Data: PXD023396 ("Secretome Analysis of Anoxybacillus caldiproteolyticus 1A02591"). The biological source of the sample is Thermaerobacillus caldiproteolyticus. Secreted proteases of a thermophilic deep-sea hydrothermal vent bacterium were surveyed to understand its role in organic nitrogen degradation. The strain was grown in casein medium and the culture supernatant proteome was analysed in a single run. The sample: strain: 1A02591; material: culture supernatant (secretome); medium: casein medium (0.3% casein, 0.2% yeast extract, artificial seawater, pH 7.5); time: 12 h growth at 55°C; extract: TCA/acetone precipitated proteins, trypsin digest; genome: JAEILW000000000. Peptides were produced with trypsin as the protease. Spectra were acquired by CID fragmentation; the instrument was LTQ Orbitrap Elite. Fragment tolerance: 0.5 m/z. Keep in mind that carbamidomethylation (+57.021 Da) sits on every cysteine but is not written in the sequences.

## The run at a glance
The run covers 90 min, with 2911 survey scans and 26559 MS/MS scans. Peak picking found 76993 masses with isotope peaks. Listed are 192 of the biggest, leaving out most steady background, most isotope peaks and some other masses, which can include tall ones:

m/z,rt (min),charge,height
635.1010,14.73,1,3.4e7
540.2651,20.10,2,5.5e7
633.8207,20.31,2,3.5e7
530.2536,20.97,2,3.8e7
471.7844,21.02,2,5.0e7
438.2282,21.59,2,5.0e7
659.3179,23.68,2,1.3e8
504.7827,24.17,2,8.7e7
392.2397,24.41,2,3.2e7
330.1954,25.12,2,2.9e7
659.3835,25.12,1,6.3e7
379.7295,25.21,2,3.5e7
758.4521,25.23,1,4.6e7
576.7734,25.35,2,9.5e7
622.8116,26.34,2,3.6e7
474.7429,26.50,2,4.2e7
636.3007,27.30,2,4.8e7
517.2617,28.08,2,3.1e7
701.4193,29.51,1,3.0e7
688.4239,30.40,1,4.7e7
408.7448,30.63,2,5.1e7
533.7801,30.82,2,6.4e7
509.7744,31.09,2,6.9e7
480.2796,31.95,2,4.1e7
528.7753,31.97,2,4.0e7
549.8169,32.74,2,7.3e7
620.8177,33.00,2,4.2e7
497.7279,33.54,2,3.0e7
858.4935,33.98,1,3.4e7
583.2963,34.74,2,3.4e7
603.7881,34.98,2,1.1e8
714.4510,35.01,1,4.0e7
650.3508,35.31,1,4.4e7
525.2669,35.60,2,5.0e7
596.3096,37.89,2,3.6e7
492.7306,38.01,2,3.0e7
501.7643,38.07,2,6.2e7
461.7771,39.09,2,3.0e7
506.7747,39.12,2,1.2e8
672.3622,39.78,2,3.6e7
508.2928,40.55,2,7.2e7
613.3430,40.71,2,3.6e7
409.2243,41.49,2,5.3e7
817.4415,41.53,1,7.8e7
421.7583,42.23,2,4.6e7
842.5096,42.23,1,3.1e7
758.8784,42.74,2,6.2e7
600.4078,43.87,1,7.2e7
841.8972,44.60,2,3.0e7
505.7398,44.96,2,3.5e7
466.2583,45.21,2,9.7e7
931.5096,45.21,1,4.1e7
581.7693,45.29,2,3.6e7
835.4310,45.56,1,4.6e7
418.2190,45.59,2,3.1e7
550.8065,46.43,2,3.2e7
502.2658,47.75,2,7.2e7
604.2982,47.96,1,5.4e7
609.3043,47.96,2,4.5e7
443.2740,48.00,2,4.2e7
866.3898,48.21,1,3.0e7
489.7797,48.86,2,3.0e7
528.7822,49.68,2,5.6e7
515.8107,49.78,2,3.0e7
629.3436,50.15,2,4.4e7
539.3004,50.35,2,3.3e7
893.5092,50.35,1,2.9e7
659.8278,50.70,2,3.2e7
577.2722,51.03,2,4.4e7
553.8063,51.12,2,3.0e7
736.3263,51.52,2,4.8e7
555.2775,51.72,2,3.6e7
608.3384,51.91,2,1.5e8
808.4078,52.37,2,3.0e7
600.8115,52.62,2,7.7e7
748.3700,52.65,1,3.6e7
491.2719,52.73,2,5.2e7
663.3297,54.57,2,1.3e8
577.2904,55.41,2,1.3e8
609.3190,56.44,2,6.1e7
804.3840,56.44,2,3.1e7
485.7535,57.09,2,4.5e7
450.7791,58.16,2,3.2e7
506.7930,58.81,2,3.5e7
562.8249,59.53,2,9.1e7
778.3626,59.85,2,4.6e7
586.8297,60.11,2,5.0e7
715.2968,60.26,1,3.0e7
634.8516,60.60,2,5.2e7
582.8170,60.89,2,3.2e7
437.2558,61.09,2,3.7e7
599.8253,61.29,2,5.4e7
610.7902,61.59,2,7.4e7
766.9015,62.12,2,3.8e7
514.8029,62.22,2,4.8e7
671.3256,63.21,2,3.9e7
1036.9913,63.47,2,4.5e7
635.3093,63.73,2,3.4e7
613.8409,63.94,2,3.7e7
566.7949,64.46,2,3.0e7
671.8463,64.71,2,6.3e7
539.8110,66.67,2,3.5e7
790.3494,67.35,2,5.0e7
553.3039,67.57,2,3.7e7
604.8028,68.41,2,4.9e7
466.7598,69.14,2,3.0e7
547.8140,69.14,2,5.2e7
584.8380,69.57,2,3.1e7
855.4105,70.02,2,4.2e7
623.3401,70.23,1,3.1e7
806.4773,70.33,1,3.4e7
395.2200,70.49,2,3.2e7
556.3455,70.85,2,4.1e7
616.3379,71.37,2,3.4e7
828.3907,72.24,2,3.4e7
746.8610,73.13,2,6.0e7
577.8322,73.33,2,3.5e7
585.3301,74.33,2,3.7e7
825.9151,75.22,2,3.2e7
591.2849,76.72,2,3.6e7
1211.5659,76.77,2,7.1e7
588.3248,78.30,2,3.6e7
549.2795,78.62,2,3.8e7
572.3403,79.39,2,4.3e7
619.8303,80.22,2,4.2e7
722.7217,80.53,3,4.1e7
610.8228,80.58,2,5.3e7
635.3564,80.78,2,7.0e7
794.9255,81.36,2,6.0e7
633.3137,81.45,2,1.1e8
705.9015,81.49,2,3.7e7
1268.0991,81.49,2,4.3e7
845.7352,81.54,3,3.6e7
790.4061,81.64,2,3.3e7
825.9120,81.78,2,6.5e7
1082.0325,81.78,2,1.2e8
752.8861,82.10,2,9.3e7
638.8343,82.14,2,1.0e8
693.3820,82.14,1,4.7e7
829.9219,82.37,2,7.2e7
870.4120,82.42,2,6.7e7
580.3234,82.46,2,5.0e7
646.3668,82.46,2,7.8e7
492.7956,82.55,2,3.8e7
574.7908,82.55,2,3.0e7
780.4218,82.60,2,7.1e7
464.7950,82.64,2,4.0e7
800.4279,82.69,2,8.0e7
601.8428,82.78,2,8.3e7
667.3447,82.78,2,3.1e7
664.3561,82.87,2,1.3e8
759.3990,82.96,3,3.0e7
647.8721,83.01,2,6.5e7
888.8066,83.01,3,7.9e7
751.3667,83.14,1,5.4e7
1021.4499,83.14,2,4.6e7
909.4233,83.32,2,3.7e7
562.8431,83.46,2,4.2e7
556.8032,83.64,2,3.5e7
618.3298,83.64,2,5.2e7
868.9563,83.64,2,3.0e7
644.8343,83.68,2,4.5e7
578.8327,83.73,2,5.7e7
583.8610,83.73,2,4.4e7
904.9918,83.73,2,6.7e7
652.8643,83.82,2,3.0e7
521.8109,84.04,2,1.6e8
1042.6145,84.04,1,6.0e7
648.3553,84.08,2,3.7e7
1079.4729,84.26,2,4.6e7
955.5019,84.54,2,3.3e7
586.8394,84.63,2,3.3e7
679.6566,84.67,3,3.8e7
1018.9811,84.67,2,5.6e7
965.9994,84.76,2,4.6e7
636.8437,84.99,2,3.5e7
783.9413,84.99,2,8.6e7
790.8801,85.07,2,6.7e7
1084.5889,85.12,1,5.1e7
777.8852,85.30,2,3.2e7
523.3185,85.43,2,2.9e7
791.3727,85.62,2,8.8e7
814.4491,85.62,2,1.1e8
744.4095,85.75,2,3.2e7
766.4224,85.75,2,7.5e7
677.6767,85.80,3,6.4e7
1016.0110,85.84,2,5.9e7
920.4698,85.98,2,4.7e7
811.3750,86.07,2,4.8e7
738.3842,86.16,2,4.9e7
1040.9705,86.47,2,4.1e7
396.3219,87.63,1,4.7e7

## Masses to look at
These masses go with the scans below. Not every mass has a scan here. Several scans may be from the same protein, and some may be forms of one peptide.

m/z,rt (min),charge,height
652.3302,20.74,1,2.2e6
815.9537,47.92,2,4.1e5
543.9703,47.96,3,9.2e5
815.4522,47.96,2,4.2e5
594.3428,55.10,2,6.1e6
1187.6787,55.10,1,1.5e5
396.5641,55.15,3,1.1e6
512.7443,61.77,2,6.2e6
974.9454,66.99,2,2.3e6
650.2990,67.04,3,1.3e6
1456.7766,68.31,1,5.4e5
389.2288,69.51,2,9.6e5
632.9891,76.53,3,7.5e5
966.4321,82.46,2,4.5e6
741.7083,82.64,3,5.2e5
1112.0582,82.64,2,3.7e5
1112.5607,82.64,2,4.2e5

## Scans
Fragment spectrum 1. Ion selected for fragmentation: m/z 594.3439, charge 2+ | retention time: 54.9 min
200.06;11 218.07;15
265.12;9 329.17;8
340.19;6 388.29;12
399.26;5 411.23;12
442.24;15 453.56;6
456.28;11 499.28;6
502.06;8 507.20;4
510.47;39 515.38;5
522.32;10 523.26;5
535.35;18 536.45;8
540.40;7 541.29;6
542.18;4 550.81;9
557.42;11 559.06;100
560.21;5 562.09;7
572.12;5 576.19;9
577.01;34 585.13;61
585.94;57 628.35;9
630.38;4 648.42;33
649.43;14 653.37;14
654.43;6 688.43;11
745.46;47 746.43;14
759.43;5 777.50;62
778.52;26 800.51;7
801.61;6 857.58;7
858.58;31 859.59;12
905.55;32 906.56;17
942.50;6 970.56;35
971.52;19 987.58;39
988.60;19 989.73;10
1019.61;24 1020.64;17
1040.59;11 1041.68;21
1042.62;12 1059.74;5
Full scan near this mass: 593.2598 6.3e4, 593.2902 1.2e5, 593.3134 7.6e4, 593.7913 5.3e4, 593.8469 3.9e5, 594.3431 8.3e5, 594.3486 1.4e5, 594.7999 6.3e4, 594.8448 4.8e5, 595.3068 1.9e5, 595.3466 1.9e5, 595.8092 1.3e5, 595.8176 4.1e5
Peak assignments:
218.07: y2
388.29: y4
535.35: y5
648.42: y6
777.50: y7
905.55: y8
1019.61: y9
510.47: y9^2
559.06: y10^2
411.23: b4
540.40: b5
653.37: b6
800.51: b7
857.58: b8
970.56: b9
1041.68: b10
200.06: y2-18
630.38: y6-18
759.43: y7-18
265.12: b3-18
522.32: b5-18
942.50: a9
585.13: p-18^2
536.45: y5 13C
649.43: y6 13C
654.43: b6 13C
778.52: y7 13C
906.56: y8 13C
971.52: b9 13C
1020.64: y9 13C
1042.62: b10 13C
Top candidate: APNKELFGIAK (0.99)

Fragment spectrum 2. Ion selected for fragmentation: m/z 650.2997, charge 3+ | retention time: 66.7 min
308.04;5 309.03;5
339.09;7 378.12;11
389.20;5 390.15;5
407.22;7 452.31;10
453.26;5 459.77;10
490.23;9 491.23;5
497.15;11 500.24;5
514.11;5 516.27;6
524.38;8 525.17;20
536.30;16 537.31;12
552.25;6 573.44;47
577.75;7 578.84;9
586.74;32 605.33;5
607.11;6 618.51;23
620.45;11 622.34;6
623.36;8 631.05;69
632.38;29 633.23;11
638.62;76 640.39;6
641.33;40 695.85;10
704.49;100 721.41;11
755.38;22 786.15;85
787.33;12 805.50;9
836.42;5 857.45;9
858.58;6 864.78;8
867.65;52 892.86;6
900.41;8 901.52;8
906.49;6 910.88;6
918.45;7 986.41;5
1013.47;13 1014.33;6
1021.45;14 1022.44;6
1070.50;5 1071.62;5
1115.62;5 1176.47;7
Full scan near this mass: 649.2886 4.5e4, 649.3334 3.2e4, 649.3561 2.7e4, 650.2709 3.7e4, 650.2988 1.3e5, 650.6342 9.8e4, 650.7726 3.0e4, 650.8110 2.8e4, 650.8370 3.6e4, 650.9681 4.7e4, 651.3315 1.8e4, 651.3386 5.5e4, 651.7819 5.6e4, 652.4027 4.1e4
Peak assignments:
389.20: y4
490.23: y5
618.51: y6
755.38: y7
378.12: y7^2
459.77: y8^2
573.44: y10^2
631.05: y11^2
704.49: y12^2
786.15: y13^2
867.65: y14^2
578.84: y14^3
910.88: y15^2
525.17: b4-17
1176.47: b9-18
721.41: b11-18^2
524.38: y13^3 or b4-18
1013.47: b8-18 or y9-18
Top candidate: QSYYFDNLYHQTGQGK (0.99)

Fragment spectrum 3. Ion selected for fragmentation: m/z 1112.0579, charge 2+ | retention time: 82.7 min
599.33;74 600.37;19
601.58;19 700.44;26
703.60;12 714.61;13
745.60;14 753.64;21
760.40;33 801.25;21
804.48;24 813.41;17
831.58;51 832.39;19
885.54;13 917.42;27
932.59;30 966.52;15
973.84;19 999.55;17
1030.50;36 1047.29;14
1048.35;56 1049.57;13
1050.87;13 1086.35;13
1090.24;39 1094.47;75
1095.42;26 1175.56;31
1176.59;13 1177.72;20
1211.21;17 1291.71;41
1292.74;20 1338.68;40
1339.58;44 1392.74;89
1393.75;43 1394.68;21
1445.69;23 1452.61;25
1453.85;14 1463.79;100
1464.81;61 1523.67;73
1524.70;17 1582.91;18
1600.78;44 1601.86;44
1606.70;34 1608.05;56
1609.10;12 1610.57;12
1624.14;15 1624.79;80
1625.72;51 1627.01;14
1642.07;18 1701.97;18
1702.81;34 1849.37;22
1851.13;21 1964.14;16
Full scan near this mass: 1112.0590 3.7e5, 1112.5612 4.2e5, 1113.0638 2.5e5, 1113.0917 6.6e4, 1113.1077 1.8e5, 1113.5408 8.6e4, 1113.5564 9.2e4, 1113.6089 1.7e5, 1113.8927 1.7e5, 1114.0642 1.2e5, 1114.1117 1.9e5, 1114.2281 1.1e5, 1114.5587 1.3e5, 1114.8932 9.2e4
Peak assignments:
599.33: y5
700.44: y6
885.54: y8
1177.72: y10
1291.71: y11
1392.74: y12
1463.79: y13
1600.78: y14
801.25: y14^2
1701.97: y15
1048.35: y18^2
760.40: b7
831.58: b8
932.59: b9
1175.56: b11
1338.68: b12
1452.61: b13
1523.67: b14
1624.79: b15
1445.69: y13-18
1582.91: y14-18
813.41: b8-18
600.37: y5 13C
832.39: b8 13C
1176.59: b11 13C
1292.74: y11 13C
1393.75: y12 13C
1464.81: y13 13C
1524.70: b14 13C
1601.86: y14 13C
1625.72: b15 13C
Top candidate: GAVFFTHATNEYNATPEILK (0.99)

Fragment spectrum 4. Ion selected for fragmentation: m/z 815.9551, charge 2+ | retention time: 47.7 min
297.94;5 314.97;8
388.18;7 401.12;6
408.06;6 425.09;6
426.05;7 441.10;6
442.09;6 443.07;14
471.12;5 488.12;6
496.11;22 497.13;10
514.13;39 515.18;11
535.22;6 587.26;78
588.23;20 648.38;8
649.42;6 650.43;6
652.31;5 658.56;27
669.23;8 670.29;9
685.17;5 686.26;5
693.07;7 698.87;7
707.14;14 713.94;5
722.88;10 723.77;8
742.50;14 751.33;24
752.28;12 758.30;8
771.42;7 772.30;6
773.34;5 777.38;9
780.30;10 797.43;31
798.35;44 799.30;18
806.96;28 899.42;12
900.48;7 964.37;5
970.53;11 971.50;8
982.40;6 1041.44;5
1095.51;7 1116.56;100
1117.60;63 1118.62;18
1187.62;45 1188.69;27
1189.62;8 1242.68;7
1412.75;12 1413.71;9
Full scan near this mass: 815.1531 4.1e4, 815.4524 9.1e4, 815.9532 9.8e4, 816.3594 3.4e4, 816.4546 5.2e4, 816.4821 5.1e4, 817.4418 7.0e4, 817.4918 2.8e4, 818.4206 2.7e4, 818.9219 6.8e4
Peak assignments:
388.18: y4
535.22: y5
648.38: y6
777.38: y7
1116.56: y10
1187.62: y11
658.56: y12^2
722.88: y13^2
780.30: y14^2
314.97: b3
443.07: b4
514.13: b5
982.40: b9
1095.51: b10
1242.68: b11
1412.75: b13
742.50: b14^2
297.94: b3-17
425.09: b4-18
426.05: b4-17
496.11: b5-18
964.37: b9-18
707.14: b7-18 or b13^2
515.18: b5 13C
1117.60: y10 13C
1188.69: y11 13C
1413.71: b13 13C
Top candidate: ANEKAPNKELFGIAK isolated at M+1 (0.99)

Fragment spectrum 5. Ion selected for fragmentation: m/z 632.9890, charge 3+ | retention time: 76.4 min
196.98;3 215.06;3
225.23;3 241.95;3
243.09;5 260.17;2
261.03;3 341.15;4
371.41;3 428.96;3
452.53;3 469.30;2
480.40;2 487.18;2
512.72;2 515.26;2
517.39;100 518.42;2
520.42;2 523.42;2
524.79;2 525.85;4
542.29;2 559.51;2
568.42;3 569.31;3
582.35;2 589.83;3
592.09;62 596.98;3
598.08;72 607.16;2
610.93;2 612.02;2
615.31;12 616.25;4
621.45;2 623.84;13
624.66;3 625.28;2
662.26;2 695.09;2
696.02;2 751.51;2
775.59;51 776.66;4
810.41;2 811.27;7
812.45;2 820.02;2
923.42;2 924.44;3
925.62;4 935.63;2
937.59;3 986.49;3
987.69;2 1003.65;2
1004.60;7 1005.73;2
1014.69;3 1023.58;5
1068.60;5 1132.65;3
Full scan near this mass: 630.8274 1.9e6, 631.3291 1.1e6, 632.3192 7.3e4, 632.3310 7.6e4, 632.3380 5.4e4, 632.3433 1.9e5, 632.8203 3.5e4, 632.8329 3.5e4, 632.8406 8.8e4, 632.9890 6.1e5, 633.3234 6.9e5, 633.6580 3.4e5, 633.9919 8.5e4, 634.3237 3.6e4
Peak assignments: nothing assigned
Top candidate: no peptide assigned

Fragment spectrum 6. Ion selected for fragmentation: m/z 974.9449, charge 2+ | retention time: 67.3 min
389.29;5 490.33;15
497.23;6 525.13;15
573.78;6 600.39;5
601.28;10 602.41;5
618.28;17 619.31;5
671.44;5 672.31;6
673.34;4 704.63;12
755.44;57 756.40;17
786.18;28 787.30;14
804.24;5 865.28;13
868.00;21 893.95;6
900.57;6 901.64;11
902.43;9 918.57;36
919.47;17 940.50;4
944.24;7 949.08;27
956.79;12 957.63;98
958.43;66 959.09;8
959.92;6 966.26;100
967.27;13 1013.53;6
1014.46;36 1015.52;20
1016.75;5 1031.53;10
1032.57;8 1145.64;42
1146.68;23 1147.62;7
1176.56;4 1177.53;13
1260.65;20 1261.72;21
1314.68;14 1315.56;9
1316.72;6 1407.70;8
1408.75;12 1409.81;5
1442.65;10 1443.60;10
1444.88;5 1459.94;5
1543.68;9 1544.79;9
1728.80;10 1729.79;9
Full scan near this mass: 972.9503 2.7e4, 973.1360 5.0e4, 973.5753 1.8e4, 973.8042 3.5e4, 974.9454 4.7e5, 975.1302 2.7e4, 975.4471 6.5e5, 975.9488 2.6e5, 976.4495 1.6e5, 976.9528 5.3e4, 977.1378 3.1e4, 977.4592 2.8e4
Same neutral mass as scan 2, at another charge. Shared peaks include scan 2's y4, y5, y6, y7 and y12^2.
Peak assignments:
389.29: y4
490.33: y5
618.28: y6
755.44: y7
918.57: y8
1145.64: y10
1260.65: y11
1407.70: y12
704.63: y12^2
804.24: b6
600.39: y6-18
601.28: y6-17
900.57: y8-18
525.13: b4-17
671.44: b5-18
672.31: b5-17
1014.46: b8-17
1176.56: b9-18
1177.53: b9-17
1314.68: b10-17
1442.65: b11-17
1543.68: b12-17
1728.80: b14-17
1031.53: b8 or y9
966.26: p-18^2
619.31: y6 13C
756.40: y7 13C
919.47: y8 13C
1015.52: b8-17 13C
1146.68: y10 13C
1315.56: b10-17 13C
1443.60: b11-17 13C
1544.79: b12-17 13C
1729.79: b14-17 13C
Top candidate: QSYYFDNLYHQTGQGK (0.99)

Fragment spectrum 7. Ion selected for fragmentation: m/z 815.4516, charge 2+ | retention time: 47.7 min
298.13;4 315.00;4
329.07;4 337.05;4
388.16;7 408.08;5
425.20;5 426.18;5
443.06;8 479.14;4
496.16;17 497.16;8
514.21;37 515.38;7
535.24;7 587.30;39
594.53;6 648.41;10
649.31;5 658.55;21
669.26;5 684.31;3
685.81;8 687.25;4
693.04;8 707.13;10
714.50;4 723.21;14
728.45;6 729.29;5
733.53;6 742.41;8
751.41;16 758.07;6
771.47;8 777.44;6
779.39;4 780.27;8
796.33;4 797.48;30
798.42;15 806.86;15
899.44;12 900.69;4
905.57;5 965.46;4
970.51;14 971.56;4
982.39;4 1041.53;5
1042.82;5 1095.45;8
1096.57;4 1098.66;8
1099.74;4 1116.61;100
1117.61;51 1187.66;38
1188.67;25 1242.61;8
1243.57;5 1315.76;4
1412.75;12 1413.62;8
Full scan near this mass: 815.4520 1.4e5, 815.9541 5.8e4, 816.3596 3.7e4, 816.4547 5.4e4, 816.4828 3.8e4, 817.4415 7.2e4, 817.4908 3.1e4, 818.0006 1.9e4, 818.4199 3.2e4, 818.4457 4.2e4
Relative to scan 1, this peptide measures about 442.22 Da heavier. Shared peaks include that scan's y4, y5, y6, y7 and y8. Shifted by that mass, divided by the ion's charge: scan 1's b5 to 982.39 (b9 here), b6 to 1095.45 (b10 here), b7 to 1242.61 (b11 here), b9 to 1412.75 (b13 here), y10^2 to 780.27 (y14^2 here).
Peak assignments:
388.16: y4
535.24: y5
648.41: y6
777.44: y7
905.57: y8
1116.61: y10
1187.66: y11
1315.76: y12
658.55: y12^2
723.21: y13^2
780.27: y14^2
315.00: b3
443.06: b4
514.21: b5
982.39: b9
1095.45: b10
1242.61: b11
1412.75: b13
742.41: b14^2
1098.66: y10-18
298.13: b3-17
425.20: b4-18
426.18: b4-17
496.16: b5-18
965.46: b9-17
515.38: b5 13C
649.31: y6 13C
1096.57: b10 13C
1099.74: y10-18 13C
1117.61: y10 13C
1188.67: y11 13C
1243.57: b11 13C
1413.62: b13 13C
Top candidate: ANEKAPNKELFGIAK (0.99)

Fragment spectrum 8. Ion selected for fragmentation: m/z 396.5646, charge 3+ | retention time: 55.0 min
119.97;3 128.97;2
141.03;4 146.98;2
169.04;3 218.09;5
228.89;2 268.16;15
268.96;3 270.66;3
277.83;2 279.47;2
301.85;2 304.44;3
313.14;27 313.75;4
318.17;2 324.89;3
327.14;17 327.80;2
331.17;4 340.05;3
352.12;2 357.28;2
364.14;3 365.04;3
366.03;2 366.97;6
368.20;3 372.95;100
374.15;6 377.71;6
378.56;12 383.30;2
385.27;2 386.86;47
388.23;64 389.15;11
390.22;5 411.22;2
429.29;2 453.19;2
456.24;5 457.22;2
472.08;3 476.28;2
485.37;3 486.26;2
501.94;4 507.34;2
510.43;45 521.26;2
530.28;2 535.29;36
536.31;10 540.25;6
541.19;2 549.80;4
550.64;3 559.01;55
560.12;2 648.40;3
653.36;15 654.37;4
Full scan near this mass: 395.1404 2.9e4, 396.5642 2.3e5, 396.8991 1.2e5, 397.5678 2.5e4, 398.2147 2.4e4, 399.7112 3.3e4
Same neutral mass as scan 1, at another charge and at about the same time. Shared peaks include that scan's b5, b6, y2, y4, y5, y6, y9^2 and y10^2.
Peak assignments:
218.09: y2
331.17: y3
388.23: y4
535.29: y5
268.16: y5^2
648.40: y6
510.43: y9^2
559.01: y10^2
372.95: y10^3
169.04: b2
411.22: b4
540.25: b5
270.66: b5^2
653.36: b6
327.14: b6^2
313.14: y3-18
141.03: a2
119.97: imm(F)
536.31: y5 13C
541.19: b5 13C
654.37: b6 13C
Top candidate: APNKELFGIAK (0.99)

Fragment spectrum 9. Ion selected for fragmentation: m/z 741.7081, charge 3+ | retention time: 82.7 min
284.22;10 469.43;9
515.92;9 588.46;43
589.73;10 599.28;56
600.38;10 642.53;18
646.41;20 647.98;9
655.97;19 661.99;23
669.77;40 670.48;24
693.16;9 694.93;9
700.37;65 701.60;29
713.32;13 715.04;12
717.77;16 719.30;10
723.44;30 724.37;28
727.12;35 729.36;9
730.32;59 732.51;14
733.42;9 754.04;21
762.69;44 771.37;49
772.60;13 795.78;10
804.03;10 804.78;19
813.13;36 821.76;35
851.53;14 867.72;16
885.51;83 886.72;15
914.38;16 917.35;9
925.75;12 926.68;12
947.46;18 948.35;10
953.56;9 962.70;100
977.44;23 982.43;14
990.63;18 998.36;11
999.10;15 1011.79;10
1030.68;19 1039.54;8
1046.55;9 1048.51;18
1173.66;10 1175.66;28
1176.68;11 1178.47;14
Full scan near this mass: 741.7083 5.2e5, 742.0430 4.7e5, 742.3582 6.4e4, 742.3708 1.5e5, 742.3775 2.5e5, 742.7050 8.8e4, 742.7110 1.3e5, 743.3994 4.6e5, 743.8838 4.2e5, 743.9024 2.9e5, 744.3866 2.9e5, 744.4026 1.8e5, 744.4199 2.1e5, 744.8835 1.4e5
Same neutral mass as scan 3, in a different charge state and at about the same time. Recurring here: scan 3's y5, y6 and y8.
Peak assignments:
599.28: y5
700.37: y6
771.37: y7
885.51: y8
1048.51: y9
589.73: y10^2
646.41: y11^2
732.51: y13^2
851.53: y15^2
998.36: y17^2
1046.55: b10
588.46: b11^2
669.77: b12^2
727.12: b13^2
762.69: b14^2
813.13: b15^2
982.43: b18^2
914.38: b9-18
717.77: b13-18^2
600.38: y5 13C
Top candidate: GAVFFTHATNEYNATPEILK (0.99)

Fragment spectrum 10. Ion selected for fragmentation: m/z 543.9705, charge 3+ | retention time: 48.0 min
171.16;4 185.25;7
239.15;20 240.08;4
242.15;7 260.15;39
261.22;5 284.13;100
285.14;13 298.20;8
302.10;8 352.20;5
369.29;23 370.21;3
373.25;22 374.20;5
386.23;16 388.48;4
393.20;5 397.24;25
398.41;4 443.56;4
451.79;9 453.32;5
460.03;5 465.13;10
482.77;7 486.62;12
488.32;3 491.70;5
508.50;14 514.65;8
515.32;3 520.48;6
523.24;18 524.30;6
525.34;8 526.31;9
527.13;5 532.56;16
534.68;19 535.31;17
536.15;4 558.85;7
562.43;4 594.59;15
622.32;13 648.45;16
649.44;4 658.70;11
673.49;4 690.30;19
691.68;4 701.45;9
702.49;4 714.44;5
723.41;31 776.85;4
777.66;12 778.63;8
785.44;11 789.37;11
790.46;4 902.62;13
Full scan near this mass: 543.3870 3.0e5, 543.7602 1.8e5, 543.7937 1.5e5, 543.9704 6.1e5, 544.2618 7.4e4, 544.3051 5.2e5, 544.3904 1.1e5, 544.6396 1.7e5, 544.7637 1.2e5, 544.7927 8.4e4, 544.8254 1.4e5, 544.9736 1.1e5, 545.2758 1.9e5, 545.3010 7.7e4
The same neutral mass as scan 7, at another charge and at about the same time. Shared peaks include scan 7's y4, y5, y6, y7, y12^2 and y13^2.
Peak assignments:
388.48: y4
535.31: y5
648.45: y6
777.66: y7
453.32: y8^2
558.85: y10^2
373.25: y10^3
594.59: y11^2
658.70: y12^2
723.41: y13^2
491.70: b9^2
622.32: b11^2
298.20: b3-17
536.15: y5 13C
649.44: y6 13C
Top candidate: ANEKAPNKELFGIAK (0.99)

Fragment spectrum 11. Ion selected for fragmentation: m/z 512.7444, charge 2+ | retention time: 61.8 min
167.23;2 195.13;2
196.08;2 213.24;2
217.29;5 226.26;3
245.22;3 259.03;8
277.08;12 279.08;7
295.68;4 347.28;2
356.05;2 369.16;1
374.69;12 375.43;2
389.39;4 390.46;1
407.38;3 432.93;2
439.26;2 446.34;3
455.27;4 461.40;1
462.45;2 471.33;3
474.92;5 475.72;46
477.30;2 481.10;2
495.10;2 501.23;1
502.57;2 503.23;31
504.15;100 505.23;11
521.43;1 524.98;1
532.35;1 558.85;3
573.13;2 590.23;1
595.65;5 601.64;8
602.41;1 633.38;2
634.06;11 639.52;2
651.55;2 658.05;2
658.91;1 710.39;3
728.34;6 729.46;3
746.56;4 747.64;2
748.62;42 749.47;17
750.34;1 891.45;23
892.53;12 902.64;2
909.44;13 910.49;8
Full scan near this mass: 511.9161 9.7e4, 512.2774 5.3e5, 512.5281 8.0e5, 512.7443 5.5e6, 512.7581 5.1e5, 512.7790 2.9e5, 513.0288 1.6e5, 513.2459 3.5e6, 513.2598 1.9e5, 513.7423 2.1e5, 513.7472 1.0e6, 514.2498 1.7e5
Peak assignments: nothing assigned
Top candidate: unassigned

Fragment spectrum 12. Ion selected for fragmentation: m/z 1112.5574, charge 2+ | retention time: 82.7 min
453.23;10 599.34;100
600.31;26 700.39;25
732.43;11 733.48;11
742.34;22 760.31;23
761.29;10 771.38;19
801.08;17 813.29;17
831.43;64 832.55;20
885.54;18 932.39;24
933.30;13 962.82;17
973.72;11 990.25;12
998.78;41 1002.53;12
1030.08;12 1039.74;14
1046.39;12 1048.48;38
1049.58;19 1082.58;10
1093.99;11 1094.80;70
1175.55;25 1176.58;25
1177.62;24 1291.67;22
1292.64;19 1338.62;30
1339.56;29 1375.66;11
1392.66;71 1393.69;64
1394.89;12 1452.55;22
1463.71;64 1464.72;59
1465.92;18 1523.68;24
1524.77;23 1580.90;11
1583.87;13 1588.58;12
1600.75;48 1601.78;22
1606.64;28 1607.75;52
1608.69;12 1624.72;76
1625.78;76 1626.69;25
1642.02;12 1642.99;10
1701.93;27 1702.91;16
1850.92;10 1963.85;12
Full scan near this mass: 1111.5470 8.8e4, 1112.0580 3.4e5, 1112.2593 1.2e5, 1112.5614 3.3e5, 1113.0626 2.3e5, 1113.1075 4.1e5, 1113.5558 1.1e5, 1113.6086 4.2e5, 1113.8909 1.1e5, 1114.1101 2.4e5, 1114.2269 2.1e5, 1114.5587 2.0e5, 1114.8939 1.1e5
Peak assignments:
599.34: y5
700.39: y6
771.38: y7
885.54: y8
1048.48: y9
1177.62: y10
1291.67: y11
1392.66: y12
1463.71: y13
1600.75: y14
801.08: y14^2
1701.93: y15
998.78: y17^2
760.31: b7
831.43: b8
932.39: b9
1046.39: b10
1175.55: b11
1338.62: b12
1452.55: b13
1523.68: b14
1624.72: b15
1850.92: b17
1963.85: b18
1375.66: y12-17
742.34: b7-18
813.29: b8-18
1606.64: b15-18
732.43: y13^2 or a7
600.31: y5 13C
761.29: b7 13C
832.55: b8 13C
933.30: b9 13C
1049.58: y9 13C
1292.64: y11 13C
1339.56: b12 13C
1393.69: y12 13C
1464.72: y13 13C
1524.77: b14 13C
1601.78: y14 13C
1625.78: b15 13C
1702.91: y15 13C
Top candidate: GAVFFTHATNEYNATPEILK isolated at M+1 (0.99)

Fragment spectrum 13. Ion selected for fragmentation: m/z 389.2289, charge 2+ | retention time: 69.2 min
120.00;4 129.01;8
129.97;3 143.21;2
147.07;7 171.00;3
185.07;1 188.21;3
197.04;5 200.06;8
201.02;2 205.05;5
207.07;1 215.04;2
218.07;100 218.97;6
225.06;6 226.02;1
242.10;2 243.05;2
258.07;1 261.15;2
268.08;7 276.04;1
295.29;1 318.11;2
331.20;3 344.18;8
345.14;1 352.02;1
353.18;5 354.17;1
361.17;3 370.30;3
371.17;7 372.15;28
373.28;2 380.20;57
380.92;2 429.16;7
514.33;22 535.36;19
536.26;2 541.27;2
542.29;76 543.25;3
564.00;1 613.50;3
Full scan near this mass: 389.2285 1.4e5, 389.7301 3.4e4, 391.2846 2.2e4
Relative to scan 8, the neutral mass is about 410.23 Da lighter. Shared peaks include scan 8's y2, y3 and y5.
Peak assignments:
147.07: y1
218.07: y2
331.20: y3
535.36: y5
129.01: y1-18
200.06: y2-18
371.17: y4-17
225.06: b2-18
372.15: b3-18
429.16: b4-18
542.29: b5-18
380.20: p-18^2
120.00: imm(F)
373.28: b3-18 13C
536.26: y5 13C
543.25: b5-18 13C
Top candidate: ELFGIAK (0.65)

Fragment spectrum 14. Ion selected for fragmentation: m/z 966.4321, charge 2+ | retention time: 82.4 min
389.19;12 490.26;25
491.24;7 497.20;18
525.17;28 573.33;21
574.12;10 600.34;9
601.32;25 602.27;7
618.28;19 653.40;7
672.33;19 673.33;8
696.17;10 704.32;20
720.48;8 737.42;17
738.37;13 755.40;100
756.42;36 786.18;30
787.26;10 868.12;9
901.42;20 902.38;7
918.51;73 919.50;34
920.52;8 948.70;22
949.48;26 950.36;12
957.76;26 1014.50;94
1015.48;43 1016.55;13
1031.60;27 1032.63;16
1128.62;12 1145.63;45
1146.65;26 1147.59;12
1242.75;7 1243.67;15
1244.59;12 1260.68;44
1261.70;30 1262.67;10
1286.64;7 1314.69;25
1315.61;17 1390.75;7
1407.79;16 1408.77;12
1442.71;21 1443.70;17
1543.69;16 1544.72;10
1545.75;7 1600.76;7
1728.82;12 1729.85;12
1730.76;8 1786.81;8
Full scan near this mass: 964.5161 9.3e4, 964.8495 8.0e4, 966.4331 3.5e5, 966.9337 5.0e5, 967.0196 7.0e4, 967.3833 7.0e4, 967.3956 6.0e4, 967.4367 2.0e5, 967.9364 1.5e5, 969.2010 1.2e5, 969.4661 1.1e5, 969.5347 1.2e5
Relative to scan 6, the neutral mass is about 17.03 Da lighter. Recurring here: that scan's y5, y6, y7, y8, y10, y11, y12 and y12^2.
Peak assignments:
389.19: y4
490.26: y5
618.28: y6
755.40: y7
918.51: y8
1031.60: y9
1145.63: y10
573.33: y10^2
1260.68: y11
1407.79: y12
704.32: y12^2
786.18: y13^2
525.17: b4
672.33: b5
901.42: b7
1014.50: b8
1314.69: b10
1442.71: b11
1543.69: b12
1600.76: b13
1728.82: b14
600.34: y6-18
601.32: y6-17
737.42: y7-18
1128.62: y10-17
1242.75: y11-18
1243.67: y11-17
1390.75: y12-17
497.20: a4
1286.64: a10
957.76: p-18^2
491.24: y5 13C
602.27: y6-17 13C
673.33: b5 13C
756.42: y7 13C
902.38: b7 13C
919.50: y8 13C
1015.48: b8 13C
1032.63: y9 13C
1146.65: y10 13C
1244.59: y11-17 13C
1261.70: y11 13C
1315.61: b10 13C
1408.77: y12 13C
1443.70: b11 13C
1544.72: b12 13C
1729.85: b14 13C
Top candidate: [Gln->pyro-Glu]-QSYYFDNLYHQTGQGK (0.99)

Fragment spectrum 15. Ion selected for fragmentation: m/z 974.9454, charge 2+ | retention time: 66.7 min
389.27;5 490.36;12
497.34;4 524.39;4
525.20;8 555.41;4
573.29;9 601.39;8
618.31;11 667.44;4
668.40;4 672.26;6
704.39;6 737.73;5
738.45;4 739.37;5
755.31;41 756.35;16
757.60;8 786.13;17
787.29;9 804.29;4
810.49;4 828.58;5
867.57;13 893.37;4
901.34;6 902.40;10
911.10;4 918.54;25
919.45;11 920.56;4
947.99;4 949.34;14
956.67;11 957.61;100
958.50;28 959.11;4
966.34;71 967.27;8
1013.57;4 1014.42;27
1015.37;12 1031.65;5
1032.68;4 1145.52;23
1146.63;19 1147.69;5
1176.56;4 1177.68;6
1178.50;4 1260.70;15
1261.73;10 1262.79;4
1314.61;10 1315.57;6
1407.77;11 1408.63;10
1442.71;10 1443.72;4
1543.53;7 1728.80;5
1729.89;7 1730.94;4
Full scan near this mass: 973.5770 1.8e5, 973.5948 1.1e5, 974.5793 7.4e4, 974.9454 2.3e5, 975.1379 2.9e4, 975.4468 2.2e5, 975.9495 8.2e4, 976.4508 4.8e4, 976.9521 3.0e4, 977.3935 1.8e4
The same precursor as scan 6. Recurring here: that scan's y4, y5, y6, y7, y10, y11, y12 and y12^2.
Peak assignments:
389.27: y4
490.36: y5
618.31: y6
755.31: y7
1145.52: y10
573.29: y10^2
1260.70: y11
1407.77: y12
704.39: y12^2
786.13: y13^2
867.57: y14^2
911.10: y15^2
804.29: b6
601.39: y6-17
738.45: y7-17
524.39: b4-18
525.20: b4-17
672.26: b5-17
901.34: b7-17
1014.42: b8-17
1176.56: b9-18
1177.68: b9-17
1314.61: b10-17
1442.71: b11-17
1728.80: b14-17
918.54: y8 or b7
966.34: p-18^2
756.35: y7 13C
1015.37: b8-17 13C
1146.63: y10 13C
1178.50: b9-17 13C
1261.73: y11 13C
1315.57: b10-17 13C
1408.63: y12 13C
1443.72: b11-17 13C
Top candidate: QSYYFDNLYHQTGQGK (0.99)

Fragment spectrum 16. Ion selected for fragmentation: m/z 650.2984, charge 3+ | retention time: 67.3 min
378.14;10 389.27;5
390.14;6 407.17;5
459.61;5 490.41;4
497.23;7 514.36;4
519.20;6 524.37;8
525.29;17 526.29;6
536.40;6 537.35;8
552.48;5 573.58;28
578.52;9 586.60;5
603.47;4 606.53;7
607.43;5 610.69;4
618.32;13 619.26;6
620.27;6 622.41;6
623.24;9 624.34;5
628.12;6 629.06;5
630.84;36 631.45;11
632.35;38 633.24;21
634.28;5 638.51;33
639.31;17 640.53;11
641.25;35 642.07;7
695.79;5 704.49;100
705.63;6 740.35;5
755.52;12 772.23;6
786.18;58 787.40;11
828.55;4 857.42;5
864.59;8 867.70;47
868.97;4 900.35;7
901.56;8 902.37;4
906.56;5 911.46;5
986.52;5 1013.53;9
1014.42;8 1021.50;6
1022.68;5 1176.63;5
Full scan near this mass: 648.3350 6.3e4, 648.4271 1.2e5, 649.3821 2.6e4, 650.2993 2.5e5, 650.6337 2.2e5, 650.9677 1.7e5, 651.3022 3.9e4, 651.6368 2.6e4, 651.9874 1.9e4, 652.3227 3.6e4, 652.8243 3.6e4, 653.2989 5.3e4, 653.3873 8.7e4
The same neutral mass as scan 6, in a different charge state and at about the same time. Shared peaks include that scan's y4, y6, y7 and y12^2.
Peak assignments:
389.27: y4
618.32: y6
755.52: y7
378.14: y7^2
573.58: y10^2
630.84: y11^2
704.49: y12^2
786.18: y13^2
867.70: y14^2
525.29: b4-17
1013.53: b8-18 or y9-18
526.29: b4-17 13C
619.26: y6 13C
Top candidate: QSYYFDNLYHQTGQGK (0.99)

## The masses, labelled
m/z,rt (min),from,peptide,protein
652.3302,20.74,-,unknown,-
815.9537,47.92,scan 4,ANEKAPNKELFGIAK isolated at M+1,Phosphoglycerol transferase MdoB-like AlkP superfamily enzyme (A0A7W0BWI9)
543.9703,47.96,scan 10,ANEKAPNKELFGIAK,Phosphoglycerol transferase MdoB-like AlkP superfamily enzyme (A0A7W0BWI9)
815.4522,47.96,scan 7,ANEKAPNKELFGIAK,Phosphoglycerol transferase MdoB-like AlkP superfamily enzyme (A0A7W0BWI9)
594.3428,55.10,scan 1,APNKELFGIAK,Phosphoglycerol transferase MdoB-like AlkP superfamily enzyme (A0A7W0BWI9)
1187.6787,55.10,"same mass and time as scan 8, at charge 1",APNKELFGIAK,Phosphoglycerol transferase MdoB-like AlkP superfamily enzyme (A0A7W0BWI9)
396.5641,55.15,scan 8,APNKELFGIAK,Phosphoglycerol transferase MdoB-like AlkP superfamily enzyme (A0A7W0BWI9)
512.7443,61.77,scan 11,unknown,-
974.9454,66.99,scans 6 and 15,QSYYFDNLYHQTGQGK,Phosphoglycerol transferase MdoB-like AlkP superfamily enzyme (A0A7W0BWI9)
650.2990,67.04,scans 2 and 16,QSYYFDNLYHQTGQGK,Phosphoglycerol transferase MdoB-like AlkP superfamily enzyme (A0A7W0BWI9)
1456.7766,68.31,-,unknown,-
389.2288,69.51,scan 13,ELFGIAK (uncertain),"Phosphoglycerol transferase MdoB-like AlkP superfamily enzyme (A0A7W0BWI9), if the peptide is right"
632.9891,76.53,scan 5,unknown,-
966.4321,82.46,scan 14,[Gln->pyro-Glu]-QSYYFDNLYHQTGQGK,Phosphoglycerol transferase MdoB-like AlkP superfamily enzyme (A0A7W0BWI9)
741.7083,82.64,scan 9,GAVFFTHATNEYNATPEILK,Phosphoglycerol transferase MdoB-like AlkP superfamily enzyme (A0A7W0BWI9)
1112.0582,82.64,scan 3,GAVFFTHATNEYNATPEILK,Phosphoglycerol transferase MdoB-like AlkP superfamily enzyme (A0A7W0BWI9)
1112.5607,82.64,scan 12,GAVFFTHATNEYNATPEILK isolated at M+1,Phosphoglycerol transferase MdoB-like AlkP superfamily enzyme (A0A7W0BWI9)

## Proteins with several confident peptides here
- Scans 1, 2, 3, 4, 6, 7, 8, 9, 10, 12, 14, 15 and 16: 4 peptides of Phosphoglycerol transferase MdoB-like AlkP superfamily enzyme (HNR31_000223, A0A7W0BWI9, Thermaerobacillus caldiproteolyticus). These scans cover residues 229-243, 279-294 and 312-331 of its 619 residues. Scan 13 may belong here too.